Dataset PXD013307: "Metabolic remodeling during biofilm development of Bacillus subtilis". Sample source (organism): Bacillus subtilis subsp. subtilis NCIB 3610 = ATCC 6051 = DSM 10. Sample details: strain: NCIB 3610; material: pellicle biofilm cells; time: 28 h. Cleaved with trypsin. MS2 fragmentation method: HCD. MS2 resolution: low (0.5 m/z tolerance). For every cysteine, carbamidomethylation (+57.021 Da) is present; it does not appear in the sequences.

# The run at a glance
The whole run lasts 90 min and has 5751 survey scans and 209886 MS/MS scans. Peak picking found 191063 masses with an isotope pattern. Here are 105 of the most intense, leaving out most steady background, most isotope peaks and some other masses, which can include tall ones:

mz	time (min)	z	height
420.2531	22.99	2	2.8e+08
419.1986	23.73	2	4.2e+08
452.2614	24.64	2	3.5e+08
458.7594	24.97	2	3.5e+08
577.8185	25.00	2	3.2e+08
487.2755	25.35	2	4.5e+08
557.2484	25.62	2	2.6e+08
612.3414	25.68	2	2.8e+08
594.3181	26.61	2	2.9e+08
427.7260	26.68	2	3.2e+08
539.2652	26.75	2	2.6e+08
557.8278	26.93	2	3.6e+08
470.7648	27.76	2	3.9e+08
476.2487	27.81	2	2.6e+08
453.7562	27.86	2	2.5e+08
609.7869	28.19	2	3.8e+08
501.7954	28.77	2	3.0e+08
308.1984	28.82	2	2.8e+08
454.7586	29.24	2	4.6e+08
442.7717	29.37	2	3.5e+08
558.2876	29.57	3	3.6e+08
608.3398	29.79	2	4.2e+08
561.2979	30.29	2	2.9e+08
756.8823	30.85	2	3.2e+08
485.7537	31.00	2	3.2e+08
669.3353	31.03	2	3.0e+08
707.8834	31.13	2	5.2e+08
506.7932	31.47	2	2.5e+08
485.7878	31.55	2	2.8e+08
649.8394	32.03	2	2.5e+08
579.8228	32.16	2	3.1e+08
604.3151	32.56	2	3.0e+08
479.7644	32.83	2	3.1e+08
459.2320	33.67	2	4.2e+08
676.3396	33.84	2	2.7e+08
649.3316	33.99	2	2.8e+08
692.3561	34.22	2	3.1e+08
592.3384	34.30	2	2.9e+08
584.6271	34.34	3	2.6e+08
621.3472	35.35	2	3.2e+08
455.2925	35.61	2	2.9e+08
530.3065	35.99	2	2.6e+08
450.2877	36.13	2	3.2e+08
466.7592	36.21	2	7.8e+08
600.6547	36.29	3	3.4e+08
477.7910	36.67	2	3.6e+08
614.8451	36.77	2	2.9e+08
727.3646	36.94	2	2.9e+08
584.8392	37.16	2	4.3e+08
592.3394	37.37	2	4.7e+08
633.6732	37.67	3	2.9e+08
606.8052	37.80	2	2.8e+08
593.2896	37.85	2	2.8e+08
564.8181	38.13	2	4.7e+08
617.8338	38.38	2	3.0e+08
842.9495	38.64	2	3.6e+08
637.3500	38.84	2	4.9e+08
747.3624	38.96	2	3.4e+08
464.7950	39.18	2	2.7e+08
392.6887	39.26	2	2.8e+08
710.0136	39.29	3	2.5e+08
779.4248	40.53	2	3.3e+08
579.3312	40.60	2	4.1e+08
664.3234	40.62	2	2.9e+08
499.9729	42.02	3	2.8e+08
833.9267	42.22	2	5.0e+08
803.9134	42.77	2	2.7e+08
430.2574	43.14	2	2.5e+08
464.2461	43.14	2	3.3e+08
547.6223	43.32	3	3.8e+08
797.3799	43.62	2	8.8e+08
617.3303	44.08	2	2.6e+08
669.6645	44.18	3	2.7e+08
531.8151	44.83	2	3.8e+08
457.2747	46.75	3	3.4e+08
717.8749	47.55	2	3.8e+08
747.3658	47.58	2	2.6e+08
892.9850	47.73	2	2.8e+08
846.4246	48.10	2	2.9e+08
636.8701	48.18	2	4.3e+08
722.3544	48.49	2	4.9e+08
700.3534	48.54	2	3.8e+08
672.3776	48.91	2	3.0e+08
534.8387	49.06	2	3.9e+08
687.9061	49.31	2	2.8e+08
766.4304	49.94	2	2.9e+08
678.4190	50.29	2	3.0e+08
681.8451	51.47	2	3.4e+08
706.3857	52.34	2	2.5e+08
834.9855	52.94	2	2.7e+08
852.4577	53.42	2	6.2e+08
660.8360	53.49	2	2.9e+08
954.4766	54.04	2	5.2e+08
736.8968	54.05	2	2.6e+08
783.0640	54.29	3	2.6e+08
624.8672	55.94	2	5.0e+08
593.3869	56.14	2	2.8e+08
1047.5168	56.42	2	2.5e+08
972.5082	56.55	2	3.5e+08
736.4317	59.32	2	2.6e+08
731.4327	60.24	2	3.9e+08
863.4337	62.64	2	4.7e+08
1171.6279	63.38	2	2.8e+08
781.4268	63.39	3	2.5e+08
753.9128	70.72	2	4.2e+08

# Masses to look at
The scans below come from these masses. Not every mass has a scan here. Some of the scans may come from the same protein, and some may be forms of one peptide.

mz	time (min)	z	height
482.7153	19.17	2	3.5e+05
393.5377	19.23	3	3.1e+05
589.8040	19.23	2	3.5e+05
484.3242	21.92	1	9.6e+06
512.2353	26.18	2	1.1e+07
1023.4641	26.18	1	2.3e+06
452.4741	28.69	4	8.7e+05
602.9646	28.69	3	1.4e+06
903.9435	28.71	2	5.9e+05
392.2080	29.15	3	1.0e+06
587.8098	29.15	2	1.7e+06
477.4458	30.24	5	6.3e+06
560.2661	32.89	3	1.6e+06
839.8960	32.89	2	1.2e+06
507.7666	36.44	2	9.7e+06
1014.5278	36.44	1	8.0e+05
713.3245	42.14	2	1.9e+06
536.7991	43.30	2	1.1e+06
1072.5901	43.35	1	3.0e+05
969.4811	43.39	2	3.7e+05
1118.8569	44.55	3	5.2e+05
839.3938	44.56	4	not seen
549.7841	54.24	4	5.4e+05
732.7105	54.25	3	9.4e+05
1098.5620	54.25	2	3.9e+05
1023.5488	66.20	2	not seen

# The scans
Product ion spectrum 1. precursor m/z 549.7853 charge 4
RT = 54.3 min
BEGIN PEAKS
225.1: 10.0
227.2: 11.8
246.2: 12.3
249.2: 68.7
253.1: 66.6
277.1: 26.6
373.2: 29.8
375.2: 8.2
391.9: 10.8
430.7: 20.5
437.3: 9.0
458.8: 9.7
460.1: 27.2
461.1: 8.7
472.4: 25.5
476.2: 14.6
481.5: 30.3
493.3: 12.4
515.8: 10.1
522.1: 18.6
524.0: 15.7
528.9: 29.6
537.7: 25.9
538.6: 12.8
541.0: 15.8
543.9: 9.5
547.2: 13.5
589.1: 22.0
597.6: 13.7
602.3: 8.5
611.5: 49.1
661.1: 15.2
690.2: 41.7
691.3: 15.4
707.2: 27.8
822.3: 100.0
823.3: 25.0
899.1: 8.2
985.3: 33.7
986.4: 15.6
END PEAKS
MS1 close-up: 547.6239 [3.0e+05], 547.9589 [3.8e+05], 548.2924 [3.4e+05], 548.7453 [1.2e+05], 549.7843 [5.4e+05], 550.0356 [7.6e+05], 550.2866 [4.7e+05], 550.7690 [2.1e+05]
Sequences that fit:
1) DHPLFIHTIFVWTESPEK - 0.99
Protein: Sigma-w pathway protein YsdB (ysdB, P94520)
Fragment matches: 373.2 -> y3; 460.1 -> y4; 589.1 -> y5; 690.2 -> y6; 253.1 -> b2; 430.7 -> b7²⁺; 481.5 -> b8²⁺; 537.7 -> b9²⁺; 611.5 -> b10²⁺; 661.1 -> b11²⁺; 528.9 -> b9-H2O²⁺; 602.3 -> b10-H2O²⁺; 461.1 -> y4 isotope; 691.3 -> y6 isotope

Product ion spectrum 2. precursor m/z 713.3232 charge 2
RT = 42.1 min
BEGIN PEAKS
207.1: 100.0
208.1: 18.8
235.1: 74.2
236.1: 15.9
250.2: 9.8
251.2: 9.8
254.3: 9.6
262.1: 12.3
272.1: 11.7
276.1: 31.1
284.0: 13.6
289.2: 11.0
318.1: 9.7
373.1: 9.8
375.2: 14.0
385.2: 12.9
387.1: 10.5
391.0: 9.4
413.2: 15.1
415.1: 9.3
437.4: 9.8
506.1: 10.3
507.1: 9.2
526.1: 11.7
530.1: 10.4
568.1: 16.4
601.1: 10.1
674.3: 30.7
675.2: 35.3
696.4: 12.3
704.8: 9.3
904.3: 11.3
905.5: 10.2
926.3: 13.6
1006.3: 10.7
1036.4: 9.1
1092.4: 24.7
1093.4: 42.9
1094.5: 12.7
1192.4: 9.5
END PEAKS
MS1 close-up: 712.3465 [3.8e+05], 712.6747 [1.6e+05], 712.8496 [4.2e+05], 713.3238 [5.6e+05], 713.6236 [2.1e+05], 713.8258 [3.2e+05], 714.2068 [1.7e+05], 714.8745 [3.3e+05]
Sequences that fit:
1) SFVGMDDPAMLDK - 0.99
Protein: HTH-type transcriptional regulator IolR (iolR, P46337)
Fragment matches: 262.1 -> y2; 375.2 -> y3; 506.1 -> y4; 674.3 -> y6; 904.3 -> y8; 1092.4 -> y10; 235.1 -> b2; 373.1 -> b4-H2O; 207.1 -> a2

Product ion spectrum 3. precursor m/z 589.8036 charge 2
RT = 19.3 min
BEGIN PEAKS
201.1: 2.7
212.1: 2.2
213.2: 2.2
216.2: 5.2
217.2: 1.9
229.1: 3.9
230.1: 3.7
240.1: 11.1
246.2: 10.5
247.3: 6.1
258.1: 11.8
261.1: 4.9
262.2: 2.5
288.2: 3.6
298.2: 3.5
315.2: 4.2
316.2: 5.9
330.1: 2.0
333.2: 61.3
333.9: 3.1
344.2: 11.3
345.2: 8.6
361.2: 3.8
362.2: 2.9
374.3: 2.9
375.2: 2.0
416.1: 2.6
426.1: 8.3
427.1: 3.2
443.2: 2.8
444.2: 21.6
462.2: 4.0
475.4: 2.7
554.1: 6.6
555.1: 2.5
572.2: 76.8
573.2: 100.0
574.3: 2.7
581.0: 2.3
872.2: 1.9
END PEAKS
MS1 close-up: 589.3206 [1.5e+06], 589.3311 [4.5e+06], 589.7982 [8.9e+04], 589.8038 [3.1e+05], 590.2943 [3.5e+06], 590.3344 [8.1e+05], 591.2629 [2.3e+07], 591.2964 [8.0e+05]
Sequences that fit:
1) VLERYPNCK - 0.50
Protein: Sigma-w pathway protein YsdB (ysdB, P94520), if the peptide is right
Fragment matches: none made

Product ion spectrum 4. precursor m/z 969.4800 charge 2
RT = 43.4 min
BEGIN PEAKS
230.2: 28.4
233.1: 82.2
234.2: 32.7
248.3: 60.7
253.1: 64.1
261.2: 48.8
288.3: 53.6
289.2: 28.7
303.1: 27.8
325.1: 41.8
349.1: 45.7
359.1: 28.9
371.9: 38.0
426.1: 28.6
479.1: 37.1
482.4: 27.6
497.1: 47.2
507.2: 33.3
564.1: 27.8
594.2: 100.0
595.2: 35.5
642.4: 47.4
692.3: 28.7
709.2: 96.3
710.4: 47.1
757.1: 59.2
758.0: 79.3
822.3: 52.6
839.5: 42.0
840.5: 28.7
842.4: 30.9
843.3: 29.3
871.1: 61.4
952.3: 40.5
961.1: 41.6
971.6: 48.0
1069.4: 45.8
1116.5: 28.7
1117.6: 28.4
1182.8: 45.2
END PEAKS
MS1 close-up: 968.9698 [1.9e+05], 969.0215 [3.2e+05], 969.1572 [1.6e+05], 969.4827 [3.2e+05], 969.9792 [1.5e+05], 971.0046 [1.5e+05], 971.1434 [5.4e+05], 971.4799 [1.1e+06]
Sequences that fit:
1) FIEDHDLVFIDSGTTTK - 0.99
Protein: HTH-type transcriptional regulator IolR (iolR, P46337)
Fragment matches: 349.1 -> y3; 507.2 -> y5; 594.2 -> y6; 709.2 -> y7; 822.3 -> y8; 839.5 -> y15²⁺; 261.2 -> b2; 642.4 -> b5; 757.1 -> b6; 1116.5 -> b9; 230.2 -> y2-H2O; 692.3 -> y7-NH3; 233.1 -> a2; 595.2 -> y6 isotope; 710.4 -> y7 isotope

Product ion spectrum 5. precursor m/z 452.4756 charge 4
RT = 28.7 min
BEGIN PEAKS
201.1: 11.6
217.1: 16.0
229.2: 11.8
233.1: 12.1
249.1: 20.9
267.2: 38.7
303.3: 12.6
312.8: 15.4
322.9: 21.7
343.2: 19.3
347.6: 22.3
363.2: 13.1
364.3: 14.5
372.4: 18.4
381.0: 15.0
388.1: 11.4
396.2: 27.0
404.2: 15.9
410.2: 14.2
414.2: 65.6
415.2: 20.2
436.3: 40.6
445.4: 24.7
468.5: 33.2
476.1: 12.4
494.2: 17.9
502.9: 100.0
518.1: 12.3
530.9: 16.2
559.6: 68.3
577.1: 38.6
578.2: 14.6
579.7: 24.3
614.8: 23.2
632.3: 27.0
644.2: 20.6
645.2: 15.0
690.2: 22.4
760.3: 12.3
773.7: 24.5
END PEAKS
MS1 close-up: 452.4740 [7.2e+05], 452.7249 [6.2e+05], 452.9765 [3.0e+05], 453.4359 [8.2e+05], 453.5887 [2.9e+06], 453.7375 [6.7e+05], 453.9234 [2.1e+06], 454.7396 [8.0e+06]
Sequences that fit:
1) EHFYIIDEQNNTRK - 0.99
Protein: Sigma-w pathway protein YsdB (ysdB, P94520)
Fragment matches: 303.3 -> y2; 404.2 -> y3; 518.1 -> y4; 632.3 -> y5; 760.3 -> y6; 445.4 -> y7²⁺; 502.9 -> y8²⁺; 559.6 -> y9²⁺; 267.2 -> b2; 414.2 -> b3; 577.1 -> b4; 690.2 -> b5; 436.3 -> y7-H2O²⁺; 415.2 -> b3 isotope; 578.2 -> b4 isotope

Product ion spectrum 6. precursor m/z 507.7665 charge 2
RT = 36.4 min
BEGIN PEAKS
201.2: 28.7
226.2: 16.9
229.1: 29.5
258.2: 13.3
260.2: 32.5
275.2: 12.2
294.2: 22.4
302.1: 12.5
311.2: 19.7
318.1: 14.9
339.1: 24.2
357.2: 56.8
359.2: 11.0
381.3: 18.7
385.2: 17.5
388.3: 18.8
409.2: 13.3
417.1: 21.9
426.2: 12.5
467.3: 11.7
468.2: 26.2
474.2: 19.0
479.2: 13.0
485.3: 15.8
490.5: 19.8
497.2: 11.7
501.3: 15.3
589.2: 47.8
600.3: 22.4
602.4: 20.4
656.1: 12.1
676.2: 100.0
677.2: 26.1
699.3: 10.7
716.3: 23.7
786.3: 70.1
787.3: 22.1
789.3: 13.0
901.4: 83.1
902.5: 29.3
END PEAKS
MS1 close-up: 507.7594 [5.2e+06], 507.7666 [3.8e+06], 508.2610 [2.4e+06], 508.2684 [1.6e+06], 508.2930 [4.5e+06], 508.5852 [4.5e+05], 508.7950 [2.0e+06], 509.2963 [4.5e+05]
Sequences that fit:
1) IDWDQPIK - 0.99
Protein: Sigma-w pathway protein YsdB (ysdB, P94520)
Fragment matches: 260.2 -> y2; 357.2 -> y3; 485.3 -> y4; 600.3 -> y5; 786.3 -> y6; 901.4 -> y7; 229.1 -> b2; 468.2 -> y4-NH3; 201.2 -> a2; 787.3 -> y6 isotope; 902.5 -> y7 isotope

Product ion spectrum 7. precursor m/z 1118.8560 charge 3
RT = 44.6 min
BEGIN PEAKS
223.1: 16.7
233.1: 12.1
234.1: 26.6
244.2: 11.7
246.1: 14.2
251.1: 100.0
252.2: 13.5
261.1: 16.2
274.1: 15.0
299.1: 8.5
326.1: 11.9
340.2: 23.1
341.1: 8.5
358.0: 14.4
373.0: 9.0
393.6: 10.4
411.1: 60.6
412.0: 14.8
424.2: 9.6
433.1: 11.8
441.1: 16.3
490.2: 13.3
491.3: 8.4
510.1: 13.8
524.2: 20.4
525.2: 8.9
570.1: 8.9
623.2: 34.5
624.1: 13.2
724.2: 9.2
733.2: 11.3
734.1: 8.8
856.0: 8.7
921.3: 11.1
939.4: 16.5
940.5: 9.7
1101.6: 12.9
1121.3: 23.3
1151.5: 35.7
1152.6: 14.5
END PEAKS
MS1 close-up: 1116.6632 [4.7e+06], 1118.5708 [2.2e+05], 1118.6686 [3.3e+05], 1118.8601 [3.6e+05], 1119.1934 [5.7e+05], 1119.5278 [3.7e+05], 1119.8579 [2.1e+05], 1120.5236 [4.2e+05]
Sequences that fit:
1) LHCIVTSQPLDDEYTQYCNEHQIGIHLA - 0.90
Protein: HTH-type transcriptional regulator IolR (iolR, P46337)
Fragment matches: 340.2 -> y3; 510.1 -> y5; 251.1 -> b2; 411.1 -> b3; 524.2 -> b4; 724.2 -> b6; 939.4 -> b8; 233.1 -> b2-H2O; 921.3 -> b8-H2O; 223.1 -> a2; 623.2 -> b5 or y6; 412.0 -> b3 isotope; 525.2 -> b4 isotope; 940.5 -> b8 isotope

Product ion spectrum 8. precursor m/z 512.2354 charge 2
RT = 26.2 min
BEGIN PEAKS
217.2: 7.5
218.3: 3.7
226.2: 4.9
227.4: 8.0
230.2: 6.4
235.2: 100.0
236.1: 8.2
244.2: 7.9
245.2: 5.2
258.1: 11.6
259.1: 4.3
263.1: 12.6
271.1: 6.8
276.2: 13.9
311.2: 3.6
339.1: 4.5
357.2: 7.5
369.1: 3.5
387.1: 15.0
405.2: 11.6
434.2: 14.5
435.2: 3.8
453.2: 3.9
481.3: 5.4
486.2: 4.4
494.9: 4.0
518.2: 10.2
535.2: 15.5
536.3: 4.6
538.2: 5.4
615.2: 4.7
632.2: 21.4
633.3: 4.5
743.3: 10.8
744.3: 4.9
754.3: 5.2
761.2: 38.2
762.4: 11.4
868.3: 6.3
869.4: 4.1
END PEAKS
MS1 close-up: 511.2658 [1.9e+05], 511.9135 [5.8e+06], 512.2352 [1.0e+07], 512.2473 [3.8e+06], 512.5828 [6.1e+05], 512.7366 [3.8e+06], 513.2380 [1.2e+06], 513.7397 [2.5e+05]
Sequences that fit:
1) DFENIEEK - 0.99
Protein: Sigma-w pathway protein YsdB (ysdB, P94520)
Fragment matches: 276.2 -> y2; 405.2 -> y3; 518.2 -> y4; 632.2 -> y5; 761.2 -> y6; 263.1 -> b2; 258.1 -> y2-H2O; 387.1 -> y3-H2O; 615.2 -> y5-NH3; 743.3 -> y6-H2O; 235.2 -> a2; 633.3 -> y5 isotope; 762.4 -> y6 isotope

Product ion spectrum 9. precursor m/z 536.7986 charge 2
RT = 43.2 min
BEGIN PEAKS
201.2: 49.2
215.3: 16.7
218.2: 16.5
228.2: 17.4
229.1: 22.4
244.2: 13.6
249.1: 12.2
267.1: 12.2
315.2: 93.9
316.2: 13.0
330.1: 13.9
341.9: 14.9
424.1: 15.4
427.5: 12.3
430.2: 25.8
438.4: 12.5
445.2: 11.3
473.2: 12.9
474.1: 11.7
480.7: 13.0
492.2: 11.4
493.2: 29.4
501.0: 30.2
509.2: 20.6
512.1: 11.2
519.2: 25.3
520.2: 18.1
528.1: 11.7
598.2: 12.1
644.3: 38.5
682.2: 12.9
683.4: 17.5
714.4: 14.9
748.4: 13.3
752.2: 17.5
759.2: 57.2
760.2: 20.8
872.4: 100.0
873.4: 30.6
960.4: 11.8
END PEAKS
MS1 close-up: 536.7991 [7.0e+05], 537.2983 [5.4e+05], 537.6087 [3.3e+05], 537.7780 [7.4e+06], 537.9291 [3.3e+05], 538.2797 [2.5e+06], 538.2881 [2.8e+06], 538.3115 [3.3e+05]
Sequences that fit:
1) SILDTLDPAK - 0.99
Protein: HTH-type transcriptional regulator IolR (iolR, P46337)
Fragment matches: 218.2 -> y2; 315.2 -> y3; 430.2 -> y4; 644.3 -> y6; 759.2 -> y7; 872.4 -> y8; 201.2 -> b2; 528.1 -> precursor-H2O²⁺; 760.2 -> y7 isotope; 873.4 -> y8 isotope

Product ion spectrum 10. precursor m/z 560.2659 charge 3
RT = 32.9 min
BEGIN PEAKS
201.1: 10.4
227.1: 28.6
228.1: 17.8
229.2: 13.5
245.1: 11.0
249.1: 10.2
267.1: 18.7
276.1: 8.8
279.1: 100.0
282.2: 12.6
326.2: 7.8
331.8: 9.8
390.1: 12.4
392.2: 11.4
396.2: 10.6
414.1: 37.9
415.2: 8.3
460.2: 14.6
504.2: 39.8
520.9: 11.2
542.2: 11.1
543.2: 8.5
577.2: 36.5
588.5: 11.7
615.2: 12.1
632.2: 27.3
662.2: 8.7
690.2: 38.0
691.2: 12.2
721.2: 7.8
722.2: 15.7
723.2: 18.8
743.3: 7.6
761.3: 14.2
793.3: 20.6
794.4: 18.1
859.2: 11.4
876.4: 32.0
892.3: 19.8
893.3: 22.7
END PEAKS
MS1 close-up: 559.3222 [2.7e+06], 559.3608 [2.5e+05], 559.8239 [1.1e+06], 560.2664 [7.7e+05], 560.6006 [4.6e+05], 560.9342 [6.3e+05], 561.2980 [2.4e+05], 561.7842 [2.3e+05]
Compared with scan 5, this peptide measures about 128.10 Da lighter. Shared peaks include scan 5's b2, b3, b4 and b5. Shifted by that mass: scan 5's y3 to 276.1 (y2 here), y4 to 390.1 (y3 here), y5 to 504.2 (y4 here), y6 to 632.2 (y5 here).
Sequences that fit:
1) EHFYIIDEQNNTR - 0.99
Protein: Sigma-w pathway protein YsdB (ysdB, P94520)
Fragment matches: 276.1 -> y2; 390.1 -> y3; 504.2 -> y4; 632.2 -> y5; 761.3 -> y6; 876.4 -> y7; 267.1 -> b2; 414.1 -> b3; 577.2 -> b4; 690.2 -> b5; 460.2 -> b7²⁺; 588.5 -> b9²⁺; 615.2 -> y5-NH3; 743.3 -> y6-H2O; 249.1 -> b2-H2O; 415.2 -> b3 isotope; 691.2 -> b5 isotope

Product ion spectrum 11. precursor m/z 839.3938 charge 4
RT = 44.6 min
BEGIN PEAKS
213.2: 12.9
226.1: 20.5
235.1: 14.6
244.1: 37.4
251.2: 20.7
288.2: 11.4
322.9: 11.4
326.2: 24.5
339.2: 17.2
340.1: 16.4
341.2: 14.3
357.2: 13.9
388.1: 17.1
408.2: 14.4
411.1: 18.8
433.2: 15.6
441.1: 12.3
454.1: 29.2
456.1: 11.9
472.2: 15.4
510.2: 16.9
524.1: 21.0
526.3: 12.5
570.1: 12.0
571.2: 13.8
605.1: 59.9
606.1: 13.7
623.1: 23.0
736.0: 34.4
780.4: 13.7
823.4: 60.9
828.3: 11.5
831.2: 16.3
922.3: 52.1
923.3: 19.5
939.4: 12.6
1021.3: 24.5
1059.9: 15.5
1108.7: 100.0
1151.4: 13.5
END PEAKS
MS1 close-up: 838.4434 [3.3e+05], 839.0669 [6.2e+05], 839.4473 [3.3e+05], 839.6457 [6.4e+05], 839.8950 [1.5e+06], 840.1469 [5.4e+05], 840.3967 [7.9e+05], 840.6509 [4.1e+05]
The same neutral mass as scan 7, in a different charge state and at about the same time. Recurring here: that scan's b2, b3, b4, b8 and y5.
Sequences that fit:
1) LHCIVTSQPLDDEYTQYCNEHQIGIHLA - 0.90
Protein: HTH-type transcriptional regulator IolR (iolR, P46337)
Fragment matches: 510.2 -> y5; 736.0 -> y18³⁺; 251.2 -> b2; 411.1 -> b3; 524.1 -> b4; 939.4 -> b8; 922.3 -> b8-NH3; 605.1 -> b5-H2O or y6-H2O; 623.1 -> b5 or y6; 923.3 -> b8-NH3 isotope

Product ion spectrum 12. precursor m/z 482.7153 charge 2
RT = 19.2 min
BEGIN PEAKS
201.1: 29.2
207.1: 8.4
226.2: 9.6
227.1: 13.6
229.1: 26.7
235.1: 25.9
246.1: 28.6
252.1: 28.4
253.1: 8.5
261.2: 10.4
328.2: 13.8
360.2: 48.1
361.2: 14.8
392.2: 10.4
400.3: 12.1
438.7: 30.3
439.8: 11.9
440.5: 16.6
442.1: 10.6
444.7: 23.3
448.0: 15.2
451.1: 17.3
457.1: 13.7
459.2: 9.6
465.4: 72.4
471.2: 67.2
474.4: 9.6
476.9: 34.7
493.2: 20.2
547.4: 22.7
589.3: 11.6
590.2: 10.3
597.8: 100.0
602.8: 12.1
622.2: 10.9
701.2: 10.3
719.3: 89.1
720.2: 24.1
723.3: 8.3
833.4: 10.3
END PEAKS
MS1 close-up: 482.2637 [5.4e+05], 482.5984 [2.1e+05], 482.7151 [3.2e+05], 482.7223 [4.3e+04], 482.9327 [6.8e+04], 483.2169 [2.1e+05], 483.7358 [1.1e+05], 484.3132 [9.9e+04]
Sequences that fit:
1) MNPETMNK - 0.99
Protein: Uncharacterized protein YwnC (ywnC, P71038)
Fragment matches: 261.2 -> y2; 392.2 -> y3; 493.2 -> y4; 622.2 -> y5; 719.3 -> y6; 360.2 -> y6²⁺; 833.4 -> y7; 246.1 -> b2; 701.2 -> y6-H2O; 229.1 -> b2-NH3; 720.2 -> y6 isotope

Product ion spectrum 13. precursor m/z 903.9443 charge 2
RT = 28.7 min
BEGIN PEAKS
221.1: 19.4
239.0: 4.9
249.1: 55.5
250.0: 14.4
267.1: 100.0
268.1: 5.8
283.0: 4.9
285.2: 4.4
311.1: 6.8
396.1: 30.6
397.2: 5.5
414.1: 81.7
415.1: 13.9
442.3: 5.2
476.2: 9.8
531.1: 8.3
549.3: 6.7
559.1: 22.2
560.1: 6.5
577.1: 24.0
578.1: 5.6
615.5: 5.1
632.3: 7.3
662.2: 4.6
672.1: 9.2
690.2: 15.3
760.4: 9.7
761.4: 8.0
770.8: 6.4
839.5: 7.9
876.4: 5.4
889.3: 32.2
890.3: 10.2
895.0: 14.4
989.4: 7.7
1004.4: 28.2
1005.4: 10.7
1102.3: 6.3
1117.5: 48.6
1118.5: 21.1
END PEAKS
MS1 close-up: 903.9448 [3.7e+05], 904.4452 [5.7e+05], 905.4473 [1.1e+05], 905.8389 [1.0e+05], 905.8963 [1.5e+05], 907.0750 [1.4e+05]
The same neutral mass as scan 5, in a different charge state and at about the same time. The peaks in common include that scan's b2, b3, b4, b5, y5 and y6.
Sequences that fit:
1) EHFYIIDEQNNTRK - 0.99
Protein: Sigma-w pathway protein YsdB (ysdB, P94520)
Fragment matches: 632.3 -> y5; 760.4 -> y6; 889.3 -> y7; 1004.4 -> y8; 1117.5 -> y9; 770.8 -> y12²⁺; 839.5 -> y13²⁺; 267.1 -> b2; 414.1 -> b3; 577.1 -> b4; 690.2 -> b5; 285.2 -> y2-H2O; 249.1 -> b2-H2O; 396.1 -> b3-H2O; 559.1 -> b4-H2O; 672.1 -> b5-H2O; 239.0 -> a2; 549.3 -> a4; 662.2 -> a5; 895.0 -> precursor-H2O²⁺; 397.2 -> b3-H2O isotope; 415.1 -> b3 isotope; 578.1 -> b4 isotope; 890.3 -> y7 isotope; 1005.4 -> y8 isotope; 1118.5 -> y9 isotope

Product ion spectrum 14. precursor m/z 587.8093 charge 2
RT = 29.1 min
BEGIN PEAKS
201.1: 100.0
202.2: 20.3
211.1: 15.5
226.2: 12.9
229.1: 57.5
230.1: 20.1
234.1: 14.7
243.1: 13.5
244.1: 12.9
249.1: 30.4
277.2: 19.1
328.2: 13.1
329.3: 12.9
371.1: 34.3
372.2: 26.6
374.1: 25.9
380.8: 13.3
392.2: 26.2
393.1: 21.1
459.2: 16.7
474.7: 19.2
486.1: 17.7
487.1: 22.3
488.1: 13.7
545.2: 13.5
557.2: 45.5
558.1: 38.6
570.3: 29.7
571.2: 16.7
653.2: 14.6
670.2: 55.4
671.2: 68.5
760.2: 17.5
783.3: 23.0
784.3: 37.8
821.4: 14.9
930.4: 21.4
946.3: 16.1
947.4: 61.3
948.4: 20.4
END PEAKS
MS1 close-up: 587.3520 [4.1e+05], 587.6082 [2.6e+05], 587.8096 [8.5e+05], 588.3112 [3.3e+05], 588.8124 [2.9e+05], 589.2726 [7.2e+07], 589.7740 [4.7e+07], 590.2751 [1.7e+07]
Sequences that fit:
1) EVYLLADHSK - 0.99
Protein: HTH-type transcriptional regulator IolR (iolR, P46337)
Fragment matches: 234.1 -> y2; 371.1 -> y3; 486.1 -> y4; 557.2 -> y5; 670.2 -> y6; 783.3 -> y7; 946.3 -> y8; 229.1 -> b2; 653.2 -> y6-NH3; 211.1 -> b2-H2O; 374.1 -> b3-H2O; 487.1 -> b4-H2O; 671.2 -> b6-H2O; 201.1 -> a2; 392.2 -> b3 or y7²⁺

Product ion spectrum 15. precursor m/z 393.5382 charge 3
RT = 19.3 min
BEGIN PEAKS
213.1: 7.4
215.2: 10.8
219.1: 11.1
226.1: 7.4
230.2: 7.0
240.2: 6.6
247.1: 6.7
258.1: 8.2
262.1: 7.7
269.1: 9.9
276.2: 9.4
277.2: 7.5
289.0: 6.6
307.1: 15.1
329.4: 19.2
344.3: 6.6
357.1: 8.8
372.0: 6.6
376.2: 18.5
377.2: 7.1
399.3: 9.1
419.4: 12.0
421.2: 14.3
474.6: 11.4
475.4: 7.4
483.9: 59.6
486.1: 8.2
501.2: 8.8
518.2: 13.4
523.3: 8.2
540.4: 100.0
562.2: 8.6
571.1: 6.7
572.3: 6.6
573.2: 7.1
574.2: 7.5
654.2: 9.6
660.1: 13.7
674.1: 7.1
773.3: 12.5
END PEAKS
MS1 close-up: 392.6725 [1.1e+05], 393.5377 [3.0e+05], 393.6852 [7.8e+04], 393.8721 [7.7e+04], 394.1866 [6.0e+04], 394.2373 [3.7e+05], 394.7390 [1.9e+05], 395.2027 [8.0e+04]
Sequences that fit:
1) VLERYPNCK - 0.99
Protein: Sigma-w pathway protein YsdB (ysdB, P94520)
Fragment matches: 307.1 -> y2; 421.2 -> y3; 518.2 -> y4; 419.4 -> y6²⁺; 483.9 -> y7²⁺; 540.4 -> y8²⁺; 213.1 -> b2

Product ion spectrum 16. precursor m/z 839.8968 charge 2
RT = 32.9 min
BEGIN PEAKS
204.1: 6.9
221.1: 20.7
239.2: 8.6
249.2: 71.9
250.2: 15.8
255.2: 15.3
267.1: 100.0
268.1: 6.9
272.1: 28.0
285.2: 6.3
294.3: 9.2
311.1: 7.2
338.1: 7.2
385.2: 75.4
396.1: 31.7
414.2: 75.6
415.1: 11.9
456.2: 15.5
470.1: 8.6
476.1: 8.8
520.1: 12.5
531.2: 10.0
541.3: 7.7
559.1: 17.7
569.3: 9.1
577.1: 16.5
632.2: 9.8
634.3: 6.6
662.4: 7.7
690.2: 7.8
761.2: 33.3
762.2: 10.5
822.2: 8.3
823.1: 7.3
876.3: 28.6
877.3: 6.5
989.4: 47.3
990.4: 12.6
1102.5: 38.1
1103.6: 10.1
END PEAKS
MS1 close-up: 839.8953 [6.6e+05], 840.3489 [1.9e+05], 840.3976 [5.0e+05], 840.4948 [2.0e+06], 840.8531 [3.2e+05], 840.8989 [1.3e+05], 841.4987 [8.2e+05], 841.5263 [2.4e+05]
The same neutral mass as scan 10, at another charge and at about the same time. Recurring here: that scan's b2, b3, b4, b5, y5, y6 and y7.
Sequences that fit:
1) EHFYIIDEQNNTR - 0.99
Protein: Sigma-w pathway protein YsdB (ysdB, P94520)
Fragment matches: 632.2 -> y5; 761.2 -> y6; 876.3 -> y7; 989.4 -> y8; 1102.5 -> y9; 267.1 -> b2; 414.2 -> b3; 577.1 -> b4; 690.2 -> b5; 249.2 -> b2-H2O; 396.1 -> b3-H2O; 559.1 -> b4-H2O; 662.4 -> a5; 415.1 -> b3 isotope; 762.2 -> y6 isotope; 877.3 -> y7 isotope; 990.4 -> y8 isotope; 1103.6 -> y9 isotope

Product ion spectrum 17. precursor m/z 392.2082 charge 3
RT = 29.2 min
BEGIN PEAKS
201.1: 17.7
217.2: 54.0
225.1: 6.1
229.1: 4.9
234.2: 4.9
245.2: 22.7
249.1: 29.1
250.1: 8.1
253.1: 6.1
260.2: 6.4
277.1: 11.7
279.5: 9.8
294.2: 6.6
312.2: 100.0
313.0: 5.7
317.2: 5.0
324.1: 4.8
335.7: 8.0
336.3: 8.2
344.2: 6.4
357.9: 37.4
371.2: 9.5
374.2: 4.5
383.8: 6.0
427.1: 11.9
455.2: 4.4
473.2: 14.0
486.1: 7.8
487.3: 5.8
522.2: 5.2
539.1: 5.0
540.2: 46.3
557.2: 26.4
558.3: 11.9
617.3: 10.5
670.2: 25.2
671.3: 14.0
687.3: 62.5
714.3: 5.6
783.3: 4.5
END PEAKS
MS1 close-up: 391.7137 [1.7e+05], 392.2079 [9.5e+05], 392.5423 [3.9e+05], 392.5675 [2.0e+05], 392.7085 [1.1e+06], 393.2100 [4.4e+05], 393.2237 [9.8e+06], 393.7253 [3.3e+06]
The same neutral mass as scan 14, in a different charge state and at about the same time. Recurring here: that scan's b2, y2, y3, y4, y5, y6 and y7.
Sequences that fit:
1) EVYLLADHSK - 0.99
Protein: HTH-type transcriptional regulator IolR (iolR, P46337)
Fragment matches: 234.2 -> y2; 371.2 -> y3; 486.1 -> y4; 557.2 -> y5; 279.5 -> y5²⁺; 670.2 -> y6; 335.7 -> y6²⁺; 783.3 -> y7; 229.1 -> b2; 539.1 -> y5-H2O; 374.2 -> b3-H2O; 201.1 -> a2; 558.3 -> y5 isotope; 671.3 -> y6 isotope

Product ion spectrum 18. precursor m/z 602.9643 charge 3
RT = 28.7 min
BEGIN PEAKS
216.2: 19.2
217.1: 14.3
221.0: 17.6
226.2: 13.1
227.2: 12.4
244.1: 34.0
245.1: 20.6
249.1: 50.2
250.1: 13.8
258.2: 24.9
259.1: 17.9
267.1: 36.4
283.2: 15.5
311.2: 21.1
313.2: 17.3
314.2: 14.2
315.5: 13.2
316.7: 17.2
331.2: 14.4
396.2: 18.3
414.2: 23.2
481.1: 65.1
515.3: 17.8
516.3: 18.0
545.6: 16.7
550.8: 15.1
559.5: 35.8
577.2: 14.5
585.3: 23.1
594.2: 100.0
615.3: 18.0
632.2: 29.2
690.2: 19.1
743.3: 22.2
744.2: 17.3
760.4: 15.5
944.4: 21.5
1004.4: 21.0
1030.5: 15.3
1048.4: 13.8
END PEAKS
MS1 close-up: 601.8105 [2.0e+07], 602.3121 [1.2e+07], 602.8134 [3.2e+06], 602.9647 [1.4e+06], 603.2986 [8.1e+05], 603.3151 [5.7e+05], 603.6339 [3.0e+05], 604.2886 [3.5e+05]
Same neutral mass as scan 5, in a different charge state and at about the same time. Recurring here: that scan's b2, b3, b4, b5, y5, y6 and y9²⁺.
Sequences that fit:
1) EHFYIIDEQNNTRK - 0.99
Protein: Sigma-w pathway protein YsdB (ysdB, P94520)
Fragment matches: 632.2 -> y5; 316.7 -> y5²⁺; 760.4 -> y6; 1004.4 -> y8; 559.5 -> y9²⁺; 267.1 -> b2; 414.2 -> b3; 577.2 -> b4; 690.2 -> b5; 743.3 -> y6-NH3; 249.1 -> b2-H2O; 396.2 -> b3-H2O; 515.3 -> b8-H2O²⁺

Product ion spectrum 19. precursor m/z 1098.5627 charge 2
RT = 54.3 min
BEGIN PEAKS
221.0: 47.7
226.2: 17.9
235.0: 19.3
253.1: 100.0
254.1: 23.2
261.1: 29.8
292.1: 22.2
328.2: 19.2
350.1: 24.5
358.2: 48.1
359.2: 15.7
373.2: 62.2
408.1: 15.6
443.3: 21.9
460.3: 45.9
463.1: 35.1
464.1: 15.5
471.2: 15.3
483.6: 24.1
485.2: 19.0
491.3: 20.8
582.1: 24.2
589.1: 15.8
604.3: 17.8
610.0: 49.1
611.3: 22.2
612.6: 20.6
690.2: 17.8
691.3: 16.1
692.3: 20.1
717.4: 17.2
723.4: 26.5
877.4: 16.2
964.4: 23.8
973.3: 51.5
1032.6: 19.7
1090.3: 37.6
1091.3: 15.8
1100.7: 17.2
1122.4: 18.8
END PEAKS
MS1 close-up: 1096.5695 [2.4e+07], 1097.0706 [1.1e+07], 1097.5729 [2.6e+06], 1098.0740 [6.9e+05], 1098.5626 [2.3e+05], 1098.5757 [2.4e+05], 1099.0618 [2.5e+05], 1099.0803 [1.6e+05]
Same neutral mass as scan 1, in a different charge state and at about the same time. Recurring here: that scan's b2, b10²⁺, y3, y4 and y6.
Sequences that fit:
1) DHPLFIHTIFVWTESPEK - 0.99
Protein: Sigma-w pathway protein YsdB (ysdB, P94520)
Fragment matches: 373.2 -> y3; 460.3 -> y4; 690.2 -> y6; 1122.4 -> y9; 253.1 -> b2; 350.1 -> b3; 463.1 -> b4; 723.4 -> b6; 611.3 -> b10²⁺; 443.3 -> y4-NH3; 235.0 -> b2-H2O

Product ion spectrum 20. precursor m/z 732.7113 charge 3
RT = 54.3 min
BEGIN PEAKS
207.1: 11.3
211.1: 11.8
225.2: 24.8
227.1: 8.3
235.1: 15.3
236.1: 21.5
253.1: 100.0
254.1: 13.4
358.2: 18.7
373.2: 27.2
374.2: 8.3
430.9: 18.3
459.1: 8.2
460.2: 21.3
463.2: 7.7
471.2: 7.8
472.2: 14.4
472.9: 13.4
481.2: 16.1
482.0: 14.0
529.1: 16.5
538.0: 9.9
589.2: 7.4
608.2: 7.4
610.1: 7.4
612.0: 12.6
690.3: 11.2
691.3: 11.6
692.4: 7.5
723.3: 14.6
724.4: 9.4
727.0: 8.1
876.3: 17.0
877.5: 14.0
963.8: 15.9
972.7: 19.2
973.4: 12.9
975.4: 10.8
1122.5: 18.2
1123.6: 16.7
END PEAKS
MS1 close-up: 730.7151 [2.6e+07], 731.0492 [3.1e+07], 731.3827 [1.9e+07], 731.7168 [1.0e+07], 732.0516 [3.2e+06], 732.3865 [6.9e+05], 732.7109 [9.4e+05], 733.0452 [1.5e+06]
Same neutral mass as scan 1, at another charge and at about the same time. Recurring here: scan 1's b2, b7²⁺, b8²⁺, b9²⁺, y3, y4, y5 and y6.
Sequences that fit:
1) DHPLFIHTIFVWTESPEK - 0.99
Protein: Sigma-w pathway protein YsdB (ysdB, P94520)
Fragment matches: 373.2 -> y3; 460.2 -> y4; 589.2 -> y5; 690.3 -> y6; 876.3 -> y7; 975.4 -> y8; 1122.5 -> y9; 972.7 -> y16²⁺; 253.1 -> b2; 463.2 -> b4; 723.3 -> b6; 430.9 -> b7²⁺; 481.2 -> b8²⁺; 538.0 -> b9²⁺; 235.1 -> b2-H2O; 225.2 -> a2; 727.0 -> precursor-H2O³⁺; 374.2 -> y3 isotope

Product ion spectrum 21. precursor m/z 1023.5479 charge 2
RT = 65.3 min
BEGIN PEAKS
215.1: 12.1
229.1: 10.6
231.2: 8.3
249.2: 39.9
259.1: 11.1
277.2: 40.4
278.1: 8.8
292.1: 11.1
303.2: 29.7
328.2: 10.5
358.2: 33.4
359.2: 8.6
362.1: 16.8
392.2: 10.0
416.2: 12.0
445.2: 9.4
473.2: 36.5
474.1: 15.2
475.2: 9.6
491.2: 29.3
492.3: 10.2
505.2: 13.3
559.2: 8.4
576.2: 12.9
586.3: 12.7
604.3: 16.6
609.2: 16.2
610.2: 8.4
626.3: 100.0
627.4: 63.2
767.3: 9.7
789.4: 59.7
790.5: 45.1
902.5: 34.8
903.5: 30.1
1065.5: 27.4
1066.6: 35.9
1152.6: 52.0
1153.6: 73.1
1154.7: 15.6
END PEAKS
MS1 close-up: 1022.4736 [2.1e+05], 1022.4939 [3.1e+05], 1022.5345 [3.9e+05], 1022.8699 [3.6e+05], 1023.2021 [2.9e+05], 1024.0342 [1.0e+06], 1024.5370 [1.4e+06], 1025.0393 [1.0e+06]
Sequences that fit: no peptide assigned

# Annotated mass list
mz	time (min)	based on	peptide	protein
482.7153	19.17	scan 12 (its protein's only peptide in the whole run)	MNPETMNK	ywnC (rests on one peptide)
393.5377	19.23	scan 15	VLERYPNCK	ysdB
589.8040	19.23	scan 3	VLERYPNCK (only a guess)	ysdB, if the peptide is right
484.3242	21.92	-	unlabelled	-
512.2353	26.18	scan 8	DFENIEEK	ysdB
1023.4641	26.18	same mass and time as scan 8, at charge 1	DFENIEEK	ysdB
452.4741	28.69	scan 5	EHFYIIDEQNNTRK	ysdB
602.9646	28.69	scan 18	EHFYIIDEQNNTRK	ysdB
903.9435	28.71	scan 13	EHFYIIDEQNNTRK	ysdB
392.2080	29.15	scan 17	EVYLLADHSK	iolR
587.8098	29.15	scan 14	EVYLLADHSK	iolR
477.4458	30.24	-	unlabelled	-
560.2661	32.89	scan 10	EHFYIIDEQNNTR	ysdB
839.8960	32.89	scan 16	EHFYIIDEQNNTR	ysdB
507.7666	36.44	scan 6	IDWDQPIK	ysdB
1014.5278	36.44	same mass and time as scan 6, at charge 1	IDWDQPIK	ysdB
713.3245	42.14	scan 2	SFVGMDDPAMLDK	iolR
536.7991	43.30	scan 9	SILDTLDPAK	iolR
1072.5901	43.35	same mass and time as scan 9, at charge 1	SILDTLDPAK	iolR
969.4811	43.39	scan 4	FIEDHDLVFIDSGTTTK	iolR
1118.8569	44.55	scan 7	LHCIVTSQPLDDEYTQYCNEHQIGIHLA	iolR
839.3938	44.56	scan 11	LHCIVTSQPLDDEYTQYCNEHQIGIHLA	iolR
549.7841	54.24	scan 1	DHPLFIHTIFVWTESPEK	ysdB
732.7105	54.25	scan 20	DHPLFIHTIFVWTESPEK	ysdB
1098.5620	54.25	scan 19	DHPLFIHTIFVWTESPEK	ysdB
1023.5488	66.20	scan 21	unlabelled	-

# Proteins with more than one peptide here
- Scans 1, 5, 6, 8, 10, 13, 15, 16, 18, 19 and 20: 6 peptides of Sigma-w pathway protein YsdB (ysdB, P94520). These scans cover residues 39-52, 73-90 and 98-122 of its 130 residues. Scan 3 may belong here too.
- Scans 2, 4, 7, 9, 11, 14 and 17: 5 peptides of HTH-type transcriptional regulator IolR (iolR, P46337). These scans cover residues 87-113, 149-161, 200-209 and 224-251 of its 251 residues.